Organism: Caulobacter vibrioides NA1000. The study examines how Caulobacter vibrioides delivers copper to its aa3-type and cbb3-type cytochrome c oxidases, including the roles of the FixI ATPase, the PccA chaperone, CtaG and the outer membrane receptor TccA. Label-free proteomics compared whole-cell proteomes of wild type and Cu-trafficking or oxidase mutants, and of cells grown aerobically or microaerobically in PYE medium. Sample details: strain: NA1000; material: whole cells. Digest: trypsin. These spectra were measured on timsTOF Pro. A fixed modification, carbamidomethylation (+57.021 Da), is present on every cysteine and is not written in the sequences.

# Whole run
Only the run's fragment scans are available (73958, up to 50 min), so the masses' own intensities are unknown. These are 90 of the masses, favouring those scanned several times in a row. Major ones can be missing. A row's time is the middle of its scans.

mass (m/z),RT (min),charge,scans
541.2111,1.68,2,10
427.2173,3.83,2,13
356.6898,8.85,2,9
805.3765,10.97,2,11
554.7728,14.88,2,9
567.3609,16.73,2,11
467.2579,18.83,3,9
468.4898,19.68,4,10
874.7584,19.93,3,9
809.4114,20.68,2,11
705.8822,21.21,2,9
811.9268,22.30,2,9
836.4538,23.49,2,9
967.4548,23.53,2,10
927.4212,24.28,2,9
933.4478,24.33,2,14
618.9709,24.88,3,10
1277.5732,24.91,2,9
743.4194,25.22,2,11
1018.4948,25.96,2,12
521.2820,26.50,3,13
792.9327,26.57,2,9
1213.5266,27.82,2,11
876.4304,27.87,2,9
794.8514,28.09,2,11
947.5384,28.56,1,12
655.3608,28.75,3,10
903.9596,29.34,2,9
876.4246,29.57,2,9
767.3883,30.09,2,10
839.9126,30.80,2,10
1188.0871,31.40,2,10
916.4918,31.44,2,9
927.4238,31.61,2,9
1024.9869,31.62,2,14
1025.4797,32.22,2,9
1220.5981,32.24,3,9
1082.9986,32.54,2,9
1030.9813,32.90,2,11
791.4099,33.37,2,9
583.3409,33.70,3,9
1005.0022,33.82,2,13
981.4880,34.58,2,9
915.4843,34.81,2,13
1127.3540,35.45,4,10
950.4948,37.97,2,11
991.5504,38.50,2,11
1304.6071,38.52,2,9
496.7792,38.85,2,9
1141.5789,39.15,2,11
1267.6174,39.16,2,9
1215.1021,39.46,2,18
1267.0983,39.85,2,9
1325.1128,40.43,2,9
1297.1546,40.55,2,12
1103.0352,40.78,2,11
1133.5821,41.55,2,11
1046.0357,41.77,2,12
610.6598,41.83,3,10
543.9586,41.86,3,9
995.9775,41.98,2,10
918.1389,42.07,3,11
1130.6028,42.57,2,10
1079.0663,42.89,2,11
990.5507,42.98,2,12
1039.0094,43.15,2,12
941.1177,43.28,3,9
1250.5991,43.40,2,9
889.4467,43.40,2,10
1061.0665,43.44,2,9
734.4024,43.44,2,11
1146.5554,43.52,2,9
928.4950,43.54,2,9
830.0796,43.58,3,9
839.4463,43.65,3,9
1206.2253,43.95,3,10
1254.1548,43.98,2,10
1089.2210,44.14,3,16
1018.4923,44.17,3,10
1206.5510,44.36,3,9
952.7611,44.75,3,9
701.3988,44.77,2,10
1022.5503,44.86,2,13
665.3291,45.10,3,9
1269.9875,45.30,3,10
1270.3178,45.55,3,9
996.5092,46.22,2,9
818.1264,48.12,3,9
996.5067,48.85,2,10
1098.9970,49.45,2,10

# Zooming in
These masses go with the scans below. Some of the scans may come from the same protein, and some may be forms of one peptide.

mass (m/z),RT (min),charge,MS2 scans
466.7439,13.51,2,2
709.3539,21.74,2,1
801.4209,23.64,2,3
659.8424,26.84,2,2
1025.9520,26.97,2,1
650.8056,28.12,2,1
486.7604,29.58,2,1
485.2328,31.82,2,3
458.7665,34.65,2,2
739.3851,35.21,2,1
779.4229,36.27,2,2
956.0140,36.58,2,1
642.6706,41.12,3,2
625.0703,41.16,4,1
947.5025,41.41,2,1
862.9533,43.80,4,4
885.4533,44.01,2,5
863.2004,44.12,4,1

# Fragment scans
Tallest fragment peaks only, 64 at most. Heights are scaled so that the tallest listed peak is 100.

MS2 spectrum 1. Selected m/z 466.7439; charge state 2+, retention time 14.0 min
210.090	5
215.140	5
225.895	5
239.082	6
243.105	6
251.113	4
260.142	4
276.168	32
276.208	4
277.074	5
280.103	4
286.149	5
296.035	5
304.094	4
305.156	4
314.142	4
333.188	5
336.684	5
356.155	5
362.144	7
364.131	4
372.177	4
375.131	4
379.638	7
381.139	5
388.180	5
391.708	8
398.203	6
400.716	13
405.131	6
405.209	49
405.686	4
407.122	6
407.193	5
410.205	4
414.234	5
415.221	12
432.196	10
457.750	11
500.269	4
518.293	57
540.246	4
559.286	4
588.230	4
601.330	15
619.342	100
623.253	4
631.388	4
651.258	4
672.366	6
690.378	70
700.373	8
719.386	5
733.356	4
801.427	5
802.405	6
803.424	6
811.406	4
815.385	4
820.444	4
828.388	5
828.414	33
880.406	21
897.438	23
Putative peptide: NQATIETR
Reliability: very strong, 99%
Protein: Parvulin-like PPIase (CCNA_01759, A0A0H3C8Y4)
Matched peaks: 215.140: internal-TI, 243.105: b2, 276.168: y2, 286.149: a3, 314.142: b3, 336.684: y6-H2O²⁺, 388.180: y3-NH3, 400.716: y7-H2O²⁺, 405.209: y3, 414.234: internal-QATI, 415.221: internal-ATIE, 518.293: y4, 601.330: y5-H2O, 619.342: y5, 672.366: y6-H2O, 690.378: y6

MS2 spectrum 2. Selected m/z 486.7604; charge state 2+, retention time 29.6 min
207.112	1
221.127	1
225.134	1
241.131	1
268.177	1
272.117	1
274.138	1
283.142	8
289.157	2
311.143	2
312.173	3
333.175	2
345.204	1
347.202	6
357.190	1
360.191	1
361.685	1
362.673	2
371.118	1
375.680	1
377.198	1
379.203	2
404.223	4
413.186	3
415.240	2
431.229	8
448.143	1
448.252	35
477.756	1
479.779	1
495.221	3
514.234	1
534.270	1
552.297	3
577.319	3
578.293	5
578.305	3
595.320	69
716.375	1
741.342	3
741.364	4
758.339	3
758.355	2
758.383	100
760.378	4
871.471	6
Putative peptide: TLYFTTAR
Reliability: very strong, 99%
Protein: D-xylonolactone lactonase (xylC, Q9A9Z1)
Matched peaks: 274.138: internal-TTA, 289.157: y5-H2O²⁺, 347.202: y3, 360.191: b3-H2O, 431.229: y4-NH3, 448.252: y4, 477.756: precursor-H2O²⁺, 578.293: y5-NH3, 595.320: y5, 741.364: y6-NH3, 758.383: y6, 871.471: y7

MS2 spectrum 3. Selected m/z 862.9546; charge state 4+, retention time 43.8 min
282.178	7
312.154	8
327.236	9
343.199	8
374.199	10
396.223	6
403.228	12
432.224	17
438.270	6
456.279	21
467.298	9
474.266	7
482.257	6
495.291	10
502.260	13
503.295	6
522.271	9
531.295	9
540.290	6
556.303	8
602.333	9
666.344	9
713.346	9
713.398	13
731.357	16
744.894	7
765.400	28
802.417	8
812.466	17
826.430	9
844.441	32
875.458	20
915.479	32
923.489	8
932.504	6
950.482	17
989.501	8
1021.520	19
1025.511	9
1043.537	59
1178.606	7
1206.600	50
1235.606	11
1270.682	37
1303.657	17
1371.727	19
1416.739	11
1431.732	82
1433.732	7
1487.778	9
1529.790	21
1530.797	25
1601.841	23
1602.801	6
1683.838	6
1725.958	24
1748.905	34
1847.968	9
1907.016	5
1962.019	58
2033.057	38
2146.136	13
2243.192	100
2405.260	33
Putative peptide: KGLSDETLAQYPLAGGVFAVPVDVAGQPQHEVR
Reliability: very strong, 99%
Protein: D-xylonolactone lactonase (xylC, Q9A9Z1)
Matched peaks: 282.178: b3-NH3, 312.154: internal-PVD, 374.199: y10³⁺, 396.223: internal-PLAGG, 403.228: y3, 482.257: internal-PVDVA, 495.291: internal-PLAGGV, 502.260: y9-H2O²⁺, 522.271: b10²⁺, 540.290: y4, 713.346: b7-H2O, 731.357: b7, 765.400: y6, 826.430: b8-H2O, 844.441: b8, 875.458: y7-H2O, 915.479: b9, 950.482: y8, 1021.520: y9, 1043.537: b10, 1178.606: a11, 1206.600: b11, 1235.606: y11, 1303.657: b12, 1416.739: b13, 1431.732: y13, 1487.778: b14, 1530.797: y14, 1748.905: y16, 1847.968: b18, 1962.019: y19, 2033.057: y20, 2146.136: y21, 2243.192: y22

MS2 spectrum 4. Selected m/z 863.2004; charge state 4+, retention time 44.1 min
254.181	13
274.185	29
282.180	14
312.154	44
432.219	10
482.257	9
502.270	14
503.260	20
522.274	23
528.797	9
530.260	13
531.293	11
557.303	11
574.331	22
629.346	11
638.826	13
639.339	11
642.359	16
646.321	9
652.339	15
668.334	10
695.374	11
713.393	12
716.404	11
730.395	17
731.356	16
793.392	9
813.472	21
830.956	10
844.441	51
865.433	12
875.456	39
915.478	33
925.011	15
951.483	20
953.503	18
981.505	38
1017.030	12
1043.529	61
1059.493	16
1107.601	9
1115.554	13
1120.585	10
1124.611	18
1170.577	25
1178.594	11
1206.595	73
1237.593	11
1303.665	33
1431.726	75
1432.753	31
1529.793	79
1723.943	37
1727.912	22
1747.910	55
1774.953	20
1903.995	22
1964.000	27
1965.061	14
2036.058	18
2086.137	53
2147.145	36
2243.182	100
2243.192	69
Putative peptide: KGLSDETLAQYPLAGGVFAVPVDVAGQPQHEVR selected as M+1
Reliability: strong, 85%
Not ruled out: another sequence or form (very weak, 15%)
Protein: D-xylonolactone lactonase (xylC, Q9A9Z1)
Matched peaks: 274.185: y2, 282.180: b3-NH3, 312.154: internal-PVD, 482.257: internal-PVDVA, 522.274: b10²⁺, 652.339: b12²⁺, 731.356: b7, 844.441: b8, 875.456: y7-H2O, 915.478: b9, 951.483: b19-NH3²⁺, 981.505: y19²⁺, 1017.030: y20²⁺, 1043.529: b10, 1107.601: b22²⁺, 1120.585: y10, 1206.595: b11, 1303.665: b12, 1431.726: y13, 2243.192: y22

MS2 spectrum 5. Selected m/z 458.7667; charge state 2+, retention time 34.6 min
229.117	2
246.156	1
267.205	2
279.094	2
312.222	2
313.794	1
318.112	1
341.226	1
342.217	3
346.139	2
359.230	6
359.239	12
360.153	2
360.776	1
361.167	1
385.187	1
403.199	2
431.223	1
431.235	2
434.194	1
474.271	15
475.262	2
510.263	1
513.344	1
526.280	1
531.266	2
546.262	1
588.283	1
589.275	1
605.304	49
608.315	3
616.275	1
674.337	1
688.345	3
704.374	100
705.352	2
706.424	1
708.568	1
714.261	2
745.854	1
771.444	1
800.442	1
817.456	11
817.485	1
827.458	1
Putative peptide: VIVMDLAR
Reliability: very strong, 99%
Protein: Peptide deformylase (def, B8GYE3)
Matched peaks: 229.117: internal-DL, 246.156: y2, 312.222: b3, 341.226: y3-H2O, 342.217: y3-NH3, 346.139: internal-VMD, 359.239: y3, 474.271: y4, 588.283: y5-NH3, 605.304: y5, 704.374: y6, 800.442: y7-NH3, 817.456: y7

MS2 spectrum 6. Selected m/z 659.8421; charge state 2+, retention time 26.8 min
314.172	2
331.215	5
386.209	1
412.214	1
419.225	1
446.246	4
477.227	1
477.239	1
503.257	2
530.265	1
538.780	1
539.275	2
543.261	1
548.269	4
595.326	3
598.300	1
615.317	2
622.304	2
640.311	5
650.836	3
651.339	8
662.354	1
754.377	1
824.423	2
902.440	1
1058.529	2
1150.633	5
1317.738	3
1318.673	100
Putative peptide: EIAYALPDDRR
Reliability: very strong, 99%
Protein: Ring hydroxylating dioxygenase, alpha-subunit (CCNA_03222, A0A0H3CB50)
Matched peaks: 314.172: b3, 331.215: y2, 386.209: y6²⁺, 446.246: y3, 477.239: b4, 503.257: y8²⁺, 530.265: b5-H2O, 538.780: y9²⁺, 543.261: y4-H2O, 548.269: b5, 595.326: y10²⁺, 640.311: y5-H2O, 650.836: precursor-H2O²⁺, 651.339: precursor-NH3²⁺, 754.377: y6-NH3, 824.423: y7-H2O, 1058.529: y9-H2O, 1318.673: precursor

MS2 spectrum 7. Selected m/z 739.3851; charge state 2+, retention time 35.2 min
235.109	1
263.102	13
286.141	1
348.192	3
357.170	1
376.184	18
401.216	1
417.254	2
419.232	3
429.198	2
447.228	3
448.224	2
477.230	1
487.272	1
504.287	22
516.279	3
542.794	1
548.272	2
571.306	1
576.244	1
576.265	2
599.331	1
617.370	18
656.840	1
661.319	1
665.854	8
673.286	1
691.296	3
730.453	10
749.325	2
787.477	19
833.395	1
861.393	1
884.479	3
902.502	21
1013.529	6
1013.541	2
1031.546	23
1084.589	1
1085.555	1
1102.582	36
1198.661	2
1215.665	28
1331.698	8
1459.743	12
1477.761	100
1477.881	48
Putative peptide: FDLAEDGLLSNKR
Reliability: very strong, 99%
Protein: D-xylonolactone lactonase (xylC, Q9A9Z1)
Matched peaks: 235.109: a2, 263.102: b2, 286.141: internal-DGL, 348.192: a3, 376.184: b3, 417.254: y3, 429.198: internal-DLAE, 447.228: b4, 504.287: y4, 516.279: y9²⁺, 542.794: y10-H2O²⁺, 548.272: a5, 576.265: b5, 599.331: y11-H2O²⁺, 617.370: y5, 656.840: y12-H2O²⁺, 665.854: y12²⁺, 673.286: b6-H2O, 691.296: b6, 730.453: y6, 787.477: y7, 833.395: a8, 861.393: b8, 902.502: y8, 1013.541: y9-H2O, 1031.546: y9, 1085.555: y10-NH3, 1102.582: y10, 1215.665: y11, 1477.761: precursor

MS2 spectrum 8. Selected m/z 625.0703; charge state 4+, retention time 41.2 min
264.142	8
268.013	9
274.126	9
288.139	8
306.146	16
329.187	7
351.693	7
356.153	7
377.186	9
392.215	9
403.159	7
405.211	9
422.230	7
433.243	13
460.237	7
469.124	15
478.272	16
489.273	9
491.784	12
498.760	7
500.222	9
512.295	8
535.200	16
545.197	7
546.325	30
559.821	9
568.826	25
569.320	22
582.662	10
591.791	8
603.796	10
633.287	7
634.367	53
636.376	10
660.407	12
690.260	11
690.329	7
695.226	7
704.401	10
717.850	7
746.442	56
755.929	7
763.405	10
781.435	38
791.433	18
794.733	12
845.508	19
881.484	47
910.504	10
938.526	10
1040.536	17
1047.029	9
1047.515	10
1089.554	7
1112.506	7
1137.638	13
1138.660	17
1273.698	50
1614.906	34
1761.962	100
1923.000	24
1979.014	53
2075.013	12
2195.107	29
Putative peptide: VGFTNGCFDLLHPGHVSLLSQAK
Reliability: very strong, 99%
Protein: Bifunctional protein HldE (hldE, Q9A2C5)
Matched peaks: 306.146: internal-GFT, 329.187: y3-NH3, 405.211: b4, 433.243: y4, 489.273: internal-FDLL, 491.784: y9²⁺, 546.325: y5, 559.821: y11-H2O²⁺, 568.826: y11²⁺, 746.442: y7, 845.508: y8, 881.484: y16²⁺, 1047.029: y19²⁺, 1273.698: y12, 1614.906: y15, 1761.962: y16, 1979.014: y18, 2075.013: y19-H2O

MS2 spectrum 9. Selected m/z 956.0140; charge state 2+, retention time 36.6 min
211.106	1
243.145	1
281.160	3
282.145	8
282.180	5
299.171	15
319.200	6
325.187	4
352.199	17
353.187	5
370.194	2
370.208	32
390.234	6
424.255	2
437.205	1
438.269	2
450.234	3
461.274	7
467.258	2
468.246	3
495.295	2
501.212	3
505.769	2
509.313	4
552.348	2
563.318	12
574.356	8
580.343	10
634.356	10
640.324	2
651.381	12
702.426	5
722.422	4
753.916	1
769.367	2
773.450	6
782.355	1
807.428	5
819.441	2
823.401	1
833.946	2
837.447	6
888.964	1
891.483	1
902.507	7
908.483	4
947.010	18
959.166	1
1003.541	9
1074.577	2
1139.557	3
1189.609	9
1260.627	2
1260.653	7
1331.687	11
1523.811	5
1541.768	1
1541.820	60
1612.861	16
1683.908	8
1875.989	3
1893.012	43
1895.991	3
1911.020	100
Putative peptide: QVAAPLAADATEAQIAAATK
Reliability: very strong, 99%
Protein: Parvulin-like PPIase (CCNA_01759, A0A0H3C8Y4)
Matched peaks: 211.106: b2-NH3, 281.160: b3-H2O, 282.145: b3-NH3, 282.180: internal-APL, 299.171: b3, 319.200: y3, 352.199: b4-H2O, 353.187: b4-NH3, 370.208: b4, 390.234: y4, 450.234: b5-NH3, 461.274: y5, 467.258: b5, 468.246: internal-PLAAD, 552.348: a6, 563.318: b6-NH3, 574.356: y6, 580.343: b6, 634.356: b7-NH3, 651.381: b7, 702.426: y7, 722.422: b8, 773.450: y8, 819.441: b9-H2O, 833.946: y18-NH3²⁺, 837.447: b9, 902.507: y9, 908.483: b10, 947.010: precursor-H2O²⁺, 1003.541: y10, 1074.577: y11, 1189.609: y12, 1260.653: y13, 1331.687: y14, 1523.811: y16-H2O, 1541.820: y16, 1612.861: y17, 1683.908: y18, 1911.020: precursor

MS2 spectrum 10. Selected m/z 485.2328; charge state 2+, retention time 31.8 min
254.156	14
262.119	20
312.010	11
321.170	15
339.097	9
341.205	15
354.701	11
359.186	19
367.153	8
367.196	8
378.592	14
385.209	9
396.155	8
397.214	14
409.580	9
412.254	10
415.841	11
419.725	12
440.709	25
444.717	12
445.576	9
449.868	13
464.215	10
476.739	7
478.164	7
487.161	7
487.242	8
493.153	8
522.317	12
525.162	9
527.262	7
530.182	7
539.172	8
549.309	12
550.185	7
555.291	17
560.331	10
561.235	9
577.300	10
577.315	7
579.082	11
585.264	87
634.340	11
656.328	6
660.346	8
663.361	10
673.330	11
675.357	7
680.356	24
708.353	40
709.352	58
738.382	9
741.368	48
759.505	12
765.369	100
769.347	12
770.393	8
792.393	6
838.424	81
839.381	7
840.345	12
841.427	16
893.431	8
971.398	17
Putative peptide: MPRPPEGW
Reliability: very strong, 98%
Protein: Ring hydroxylating dioxygenase, alpha-subunit (CCNA_03222, A0A0H3CB50)
Matched peaks: 262.119: y2, 367.196: b3-H2O, 385.209: b3, 585.264: y5, 680.356: a6, 708.353: b6, 741.368: y6, 765.369: b7, 838.424: y7

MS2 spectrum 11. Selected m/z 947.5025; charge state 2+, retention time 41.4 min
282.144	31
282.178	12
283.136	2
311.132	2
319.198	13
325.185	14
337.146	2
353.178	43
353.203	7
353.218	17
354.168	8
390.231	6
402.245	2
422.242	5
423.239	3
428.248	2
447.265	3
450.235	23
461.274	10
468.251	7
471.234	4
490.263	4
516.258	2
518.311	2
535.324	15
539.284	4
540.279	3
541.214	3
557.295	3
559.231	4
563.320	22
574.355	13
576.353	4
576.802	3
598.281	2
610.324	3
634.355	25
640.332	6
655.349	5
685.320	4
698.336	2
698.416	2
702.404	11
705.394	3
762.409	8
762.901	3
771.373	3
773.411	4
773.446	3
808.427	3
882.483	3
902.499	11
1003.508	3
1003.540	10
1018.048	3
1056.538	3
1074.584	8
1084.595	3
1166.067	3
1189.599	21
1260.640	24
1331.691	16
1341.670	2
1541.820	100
Compared with scan 9, the neutral mass is about 17.02 Da lighter. Shared peaks include scan 9's y8, y9, y10, y11, y12, y13, y14 and y16. Moved by the same mass: that scan's b3 to 282.144, b4 to 353.178, b5 to 450.235, b6 to 563.320, b7 to 634.355.
Putative peptide: [Gln->pyro-Glu]-QVAAPLAADATEAQIAAATK
Reliability: very strong, 99%
Protein: Parvulin-like PPIase (CCNA_01759, A0A0H3C8Y4)
Matched peaks: 282.144: b3, 319.198: y3, 325.185: a4, 353.178: b4, 353.218: internal-AAPL, 390.231: y4, 422.242: a5, 450.235: b5, 461.274: y5, 535.324: a6, 539.284: internal-PLAADA, 563.320: b6, 574.355: y6, 634.355: b7, 702.404: y7, 705.394: b8, 762.409: y16-H2O²⁺, 762.901: y16-NH3²⁺, 773.446: y8, 902.499: y9, 1003.540: y10, 1074.584: y11, 1189.599: y12, 1260.640: y13, 1331.691: y14, 1541.820: y16

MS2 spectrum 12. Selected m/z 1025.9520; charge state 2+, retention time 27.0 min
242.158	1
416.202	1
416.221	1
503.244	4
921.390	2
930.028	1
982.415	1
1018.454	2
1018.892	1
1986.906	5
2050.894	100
Putative peptide: M[Oxidation]DRDICITNGPCVSPDGK
Reliability: weak, 60%
Not ruled out: another sequence or form (weak, 40%)
Protein: D-xylonolactone lactonase (xylC, Q9A9Z1), if the peptide is right
Matched peaks: 416.221: y4, 503.244: y5, 2050.894: precursor

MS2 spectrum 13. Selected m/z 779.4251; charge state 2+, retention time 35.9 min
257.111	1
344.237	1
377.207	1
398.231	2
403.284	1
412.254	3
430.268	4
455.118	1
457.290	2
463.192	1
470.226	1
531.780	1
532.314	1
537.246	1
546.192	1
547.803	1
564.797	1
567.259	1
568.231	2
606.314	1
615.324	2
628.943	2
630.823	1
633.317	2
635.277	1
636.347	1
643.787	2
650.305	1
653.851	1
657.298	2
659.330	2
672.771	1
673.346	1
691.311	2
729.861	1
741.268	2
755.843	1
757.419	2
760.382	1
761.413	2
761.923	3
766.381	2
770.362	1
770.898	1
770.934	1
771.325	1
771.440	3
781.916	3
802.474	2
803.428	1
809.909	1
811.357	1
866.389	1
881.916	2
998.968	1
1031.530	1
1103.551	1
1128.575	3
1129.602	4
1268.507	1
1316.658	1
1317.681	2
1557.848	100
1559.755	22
Putative peptide: KISTPVEAVTDELR
Reliability: strong, 90%
Protein: Peptide deformylase (def, B8GYE3)
Matched peaks: 412.254: b4-H2O, 430.268: b4, 564.797: y10²⁺, 606.314: y11-H2O²⁺, 615.324: y11²⁺, 633.317: y5, 803.428: y7, 1031.530: y9, 1128.575: y10, 1316.658: y12, 1557.848: precursor

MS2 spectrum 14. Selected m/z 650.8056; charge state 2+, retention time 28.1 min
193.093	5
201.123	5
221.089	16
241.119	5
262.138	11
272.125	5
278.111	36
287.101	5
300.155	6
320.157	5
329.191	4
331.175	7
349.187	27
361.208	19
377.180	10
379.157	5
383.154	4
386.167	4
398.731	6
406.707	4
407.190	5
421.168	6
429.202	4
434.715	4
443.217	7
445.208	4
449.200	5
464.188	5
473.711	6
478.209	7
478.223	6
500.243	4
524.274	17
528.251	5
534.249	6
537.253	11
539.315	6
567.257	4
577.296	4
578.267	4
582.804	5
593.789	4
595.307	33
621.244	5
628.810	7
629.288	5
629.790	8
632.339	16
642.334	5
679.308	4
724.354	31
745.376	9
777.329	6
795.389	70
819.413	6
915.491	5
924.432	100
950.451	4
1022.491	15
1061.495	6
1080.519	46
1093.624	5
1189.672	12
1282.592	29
Putative peptide: GYGVEAEAYVDK
Reliability: very strong, 99%
Protein: Ring hydroxylating dioxygenase, alpha-subunit (CCNA_03222, A0A0H3CB50)
Matched peaks: 221.089: b2, 262.138: y2, 272.125: internal-AEA, 278.111: b3, 300.155: internal-VEA, 320.157: internal-YGV, 349.187: a4, 361.208: y3, 377.180: b4, 449.200: internal-YGVE, 524.274: y4, 577.296: y5-H2O, 595.307: y5, 724.354: y6, 777.329: b8, 795.389: y7, 924.432: y8, 1080.519: y10

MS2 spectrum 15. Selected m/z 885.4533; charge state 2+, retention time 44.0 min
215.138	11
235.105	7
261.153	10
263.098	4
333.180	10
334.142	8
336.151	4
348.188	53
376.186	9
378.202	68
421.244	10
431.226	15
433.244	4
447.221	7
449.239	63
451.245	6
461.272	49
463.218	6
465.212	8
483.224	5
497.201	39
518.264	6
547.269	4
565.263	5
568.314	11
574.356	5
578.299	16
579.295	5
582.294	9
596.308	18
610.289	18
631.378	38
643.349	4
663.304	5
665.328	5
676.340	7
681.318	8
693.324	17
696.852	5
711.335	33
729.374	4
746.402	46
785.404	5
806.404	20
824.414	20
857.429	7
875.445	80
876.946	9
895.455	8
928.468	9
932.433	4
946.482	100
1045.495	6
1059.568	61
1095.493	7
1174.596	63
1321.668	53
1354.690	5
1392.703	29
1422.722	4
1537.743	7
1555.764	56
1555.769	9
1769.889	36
Putative peptide: TIYAFDLAEDGLLSNK
Reliability: very strong, 99%
Protein: D-xylonolactone lactonase (xylC, Q9A9Z1)
Matched peaks: 215.138: b2, 261.153: y2, 334.142: internal-AFD, 348.188: y3, 376.186: internal-FDL, 378.202: b3, 421.244: a4, 431.226: b4-H2O, 447.221: internal-AFDL, 449.239: b4, 461.272: y4, 497.201: internal-YAFD, 568.314: a5, 574.356: y5, 578.299: b5-H2O, 596.308: b5, 631.378: y6, 693.324: b6-H2O, 696.852: y13²⁺, 711.335: b6, 729.374: y7-NH3, 746.402: y7, 806.404: b7-H2O, 824.414: b7, 857.429: y8-H2O, 875.445: y8, 876.946: precursor-NH3²⁺, 895.455: b8, 928.468: y9-H2O, 946.482: y9, 1059.568: y10, 1174.596: y11, 1321.668: y12, 1392.703: y13, 1422.722: b13, 1537.743: y14-H2O, 1555.764: y14, 1769.889: precursor

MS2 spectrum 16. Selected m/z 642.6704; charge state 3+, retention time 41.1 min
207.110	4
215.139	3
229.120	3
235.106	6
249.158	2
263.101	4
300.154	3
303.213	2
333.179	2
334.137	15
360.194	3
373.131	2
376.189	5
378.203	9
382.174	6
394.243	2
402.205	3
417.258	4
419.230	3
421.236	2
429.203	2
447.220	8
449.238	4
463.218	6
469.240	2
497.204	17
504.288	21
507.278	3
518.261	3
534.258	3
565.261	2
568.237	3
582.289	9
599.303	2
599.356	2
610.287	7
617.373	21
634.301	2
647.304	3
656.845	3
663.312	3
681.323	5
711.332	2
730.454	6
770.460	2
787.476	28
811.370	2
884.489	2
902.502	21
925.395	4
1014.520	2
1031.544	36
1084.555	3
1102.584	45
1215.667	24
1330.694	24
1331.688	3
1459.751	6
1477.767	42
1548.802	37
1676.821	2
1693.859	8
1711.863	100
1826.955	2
Relative to scan 15, the neutral mass is about 156.10 Da heavier. The peaks in common include scan 15's b2, b3, b4 and b6. Shifted by that mass: scan 15's y2 to 417.258 (y3 here), y3 to 504.288 (y4 here), y4 to 617.373 (y5 here), y5 to 730.454 (y6 here), y6 to 787.476 (y7 here).
Putative peptide: TIYAFDLAEDGLLSNKR
Reliability: very strong, 99%
Protein: D-xylonolactone lactonase (xylC, Q9A9Z1)
Matched peaks: 215.139: b2, 229.120: internal-DL, 235.106: internal-YA, 263.101: internal-FD, 300.154: internal-DLA, 303.213: y2, 334.137: internal-AFD, 360.194: b3-H2O, 376.189: internal-FDL, 378.203: b3, 382.174: internal-YAF, 394.243: y7²⁺, 417.258: y3, 447.220: internal-AFDL, 449.238: b4, 497.204: internal-YAFD, 504.288: y4, 507.278: y9-H2O²⁺, 599.356: y5-H2O, 617.373: y5, 656.845: y12-H2O²⁺, 711.332: b6, 730.454: y6, 770.460: y7-NH3, 787.476: y7, 884.489: y8-H2O, 902.502: y8, 1014.520: y9-NH3, 1031.544: y9, 1102.584: y10, 1215.667: y11, 1330.694: y12, 1331.688: y12+i, 1459.751: y13-H2O, 1477.767: y13, 1548.802: y14, 1693.859: y15-H2O, 1711.863: y15

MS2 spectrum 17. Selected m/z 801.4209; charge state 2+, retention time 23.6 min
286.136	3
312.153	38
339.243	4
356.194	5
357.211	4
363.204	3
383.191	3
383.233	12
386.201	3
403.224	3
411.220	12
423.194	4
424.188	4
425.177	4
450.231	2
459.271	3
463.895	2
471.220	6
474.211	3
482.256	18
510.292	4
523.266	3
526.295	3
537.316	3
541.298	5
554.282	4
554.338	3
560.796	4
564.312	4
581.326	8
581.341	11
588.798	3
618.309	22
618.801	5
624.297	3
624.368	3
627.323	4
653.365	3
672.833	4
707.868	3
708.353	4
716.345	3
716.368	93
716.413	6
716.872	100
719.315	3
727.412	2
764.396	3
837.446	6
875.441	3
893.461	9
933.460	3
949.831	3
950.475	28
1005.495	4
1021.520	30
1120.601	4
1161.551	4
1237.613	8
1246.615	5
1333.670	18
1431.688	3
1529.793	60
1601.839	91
Compared with scan 3, this peptide measures about 1846.96 Da lighter. Recurring here: scan 3's y3, y8 and y9.
Putative peptide: AVPVDVAGQPQHEVR
Reliability: very strong, 99%
Protein: D-xylonolactone lactonase (xylC, Q9A9Z1)
Matched peaks: 312.153: internal-PVD, 356.194: internal-VAGQ, 386.201: y3-NH3, 403.224: y3, 411.220: internal-VPVD, 482.256: b5, 523.266: y4-NH3, 560.796: y10²⁺, 581.326: b6, 618.309: y11²⁺, 707.868: y13-NH3²⁺, 716.368: y13²⁺, 716.872: y13²⁺+i, 837.446: b9, 875.441: y7-H2O, 893.461: y7, 933.460: y8-NH3, 950.475: y8, 1021.520: y9, 1120.601: y10, 1601.839: precursor

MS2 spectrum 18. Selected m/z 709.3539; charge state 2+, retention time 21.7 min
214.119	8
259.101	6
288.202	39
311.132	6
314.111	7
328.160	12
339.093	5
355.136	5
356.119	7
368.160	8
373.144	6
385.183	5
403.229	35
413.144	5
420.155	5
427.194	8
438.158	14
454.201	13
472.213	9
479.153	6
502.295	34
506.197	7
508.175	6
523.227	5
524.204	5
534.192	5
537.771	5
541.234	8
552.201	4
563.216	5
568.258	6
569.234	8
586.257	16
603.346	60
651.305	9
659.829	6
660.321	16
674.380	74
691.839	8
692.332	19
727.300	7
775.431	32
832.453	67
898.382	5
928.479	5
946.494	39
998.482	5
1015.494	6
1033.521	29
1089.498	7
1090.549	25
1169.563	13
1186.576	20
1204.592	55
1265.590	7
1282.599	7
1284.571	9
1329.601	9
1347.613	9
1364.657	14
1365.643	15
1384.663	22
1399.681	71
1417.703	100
Putative peptide: no confident match

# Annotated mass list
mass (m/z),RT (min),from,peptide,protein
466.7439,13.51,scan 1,NQATIETR,Parvulin-like PPIase (A0A0H3C8Y4)
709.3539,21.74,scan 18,unknown,-
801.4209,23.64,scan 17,AVPVDVAGQPQHEVR,xylC
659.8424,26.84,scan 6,EIAYALPDDRR,"Ring hydroxylating dioxygenase, alpha-subunit (A0A0H3CB50)"
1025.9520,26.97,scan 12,M[Oxidation]DRDICITNGPCVSPDGK (uncertain),"xylC, if the peptide is right"
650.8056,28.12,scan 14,GYGVEAEAYVDK,"Ring hydroxylating dioxygenase, alpha-subunit (A0A0H3CB50)"
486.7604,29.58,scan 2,TLYFTTAR,xylC
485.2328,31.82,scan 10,MPRPPEGW,"Ring hydroxylating dioxygenase, alpha-subunit (A0A0H3CB50)"
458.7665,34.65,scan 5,VIVMDLAR,def
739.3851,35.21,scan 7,FDLAEDGLLSNKR,xylC
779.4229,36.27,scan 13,KISTPVEAVTDELR,def
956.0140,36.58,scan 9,QVAAPLAADATEAQIAAATK,Parvulin-like PPIase (A0A0H3C8Y4)
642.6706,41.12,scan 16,TIYAFDLAEDGLLSNKR,xylC
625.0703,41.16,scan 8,VGFTNGCFDLLHPGHVSLLSQAK,hldE
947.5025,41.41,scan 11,[Gln->pyro-Glu]-QVAAPLAADATEAQIAAATK,Parvulin-like PPIase (A0A0H3C8Y4)
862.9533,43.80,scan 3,KGLSDETLAQYPLAGGVFAVPVDVAGQPQHEVR,xylC
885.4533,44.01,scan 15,TIYAFDLAEDGLLSNK,xylC
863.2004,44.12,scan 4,KGLSDETLAQYPLAGGVFAVPVDVAGQPQHEVR selected as M+1,xylC

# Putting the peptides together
- Scans 1, 9 and 11: 2 peptides of Parvulin-like PPIase (CCNA_01759, A0A0H3C8Y4). These scans cover residues 316-335 and 442-449 of its 449 residues.
- Scans 2, 3, 4, 7, 15, 16 and 17: 6 peptides of D-xylonolactone lactonase (xylC, Q9A9Z1). These scans cover residues 165-181 and 247-287 of its 289 residues. Scan 12 may belong here too.
- Scans 5 and 13: 2 peptides of Peptide deformylase (def, B8GYE3). These scans cover residues 20-33 and 62-69 of its 173 residues.
- Scans 6, 10 and 14: 3 peptides of Ring hydroxylating dioxygenase, alpha-subunit (CCNA_03222, A0A0H3CB50). These scans cover residues 241-252, 323-333 and 397-404 of its 404 residues.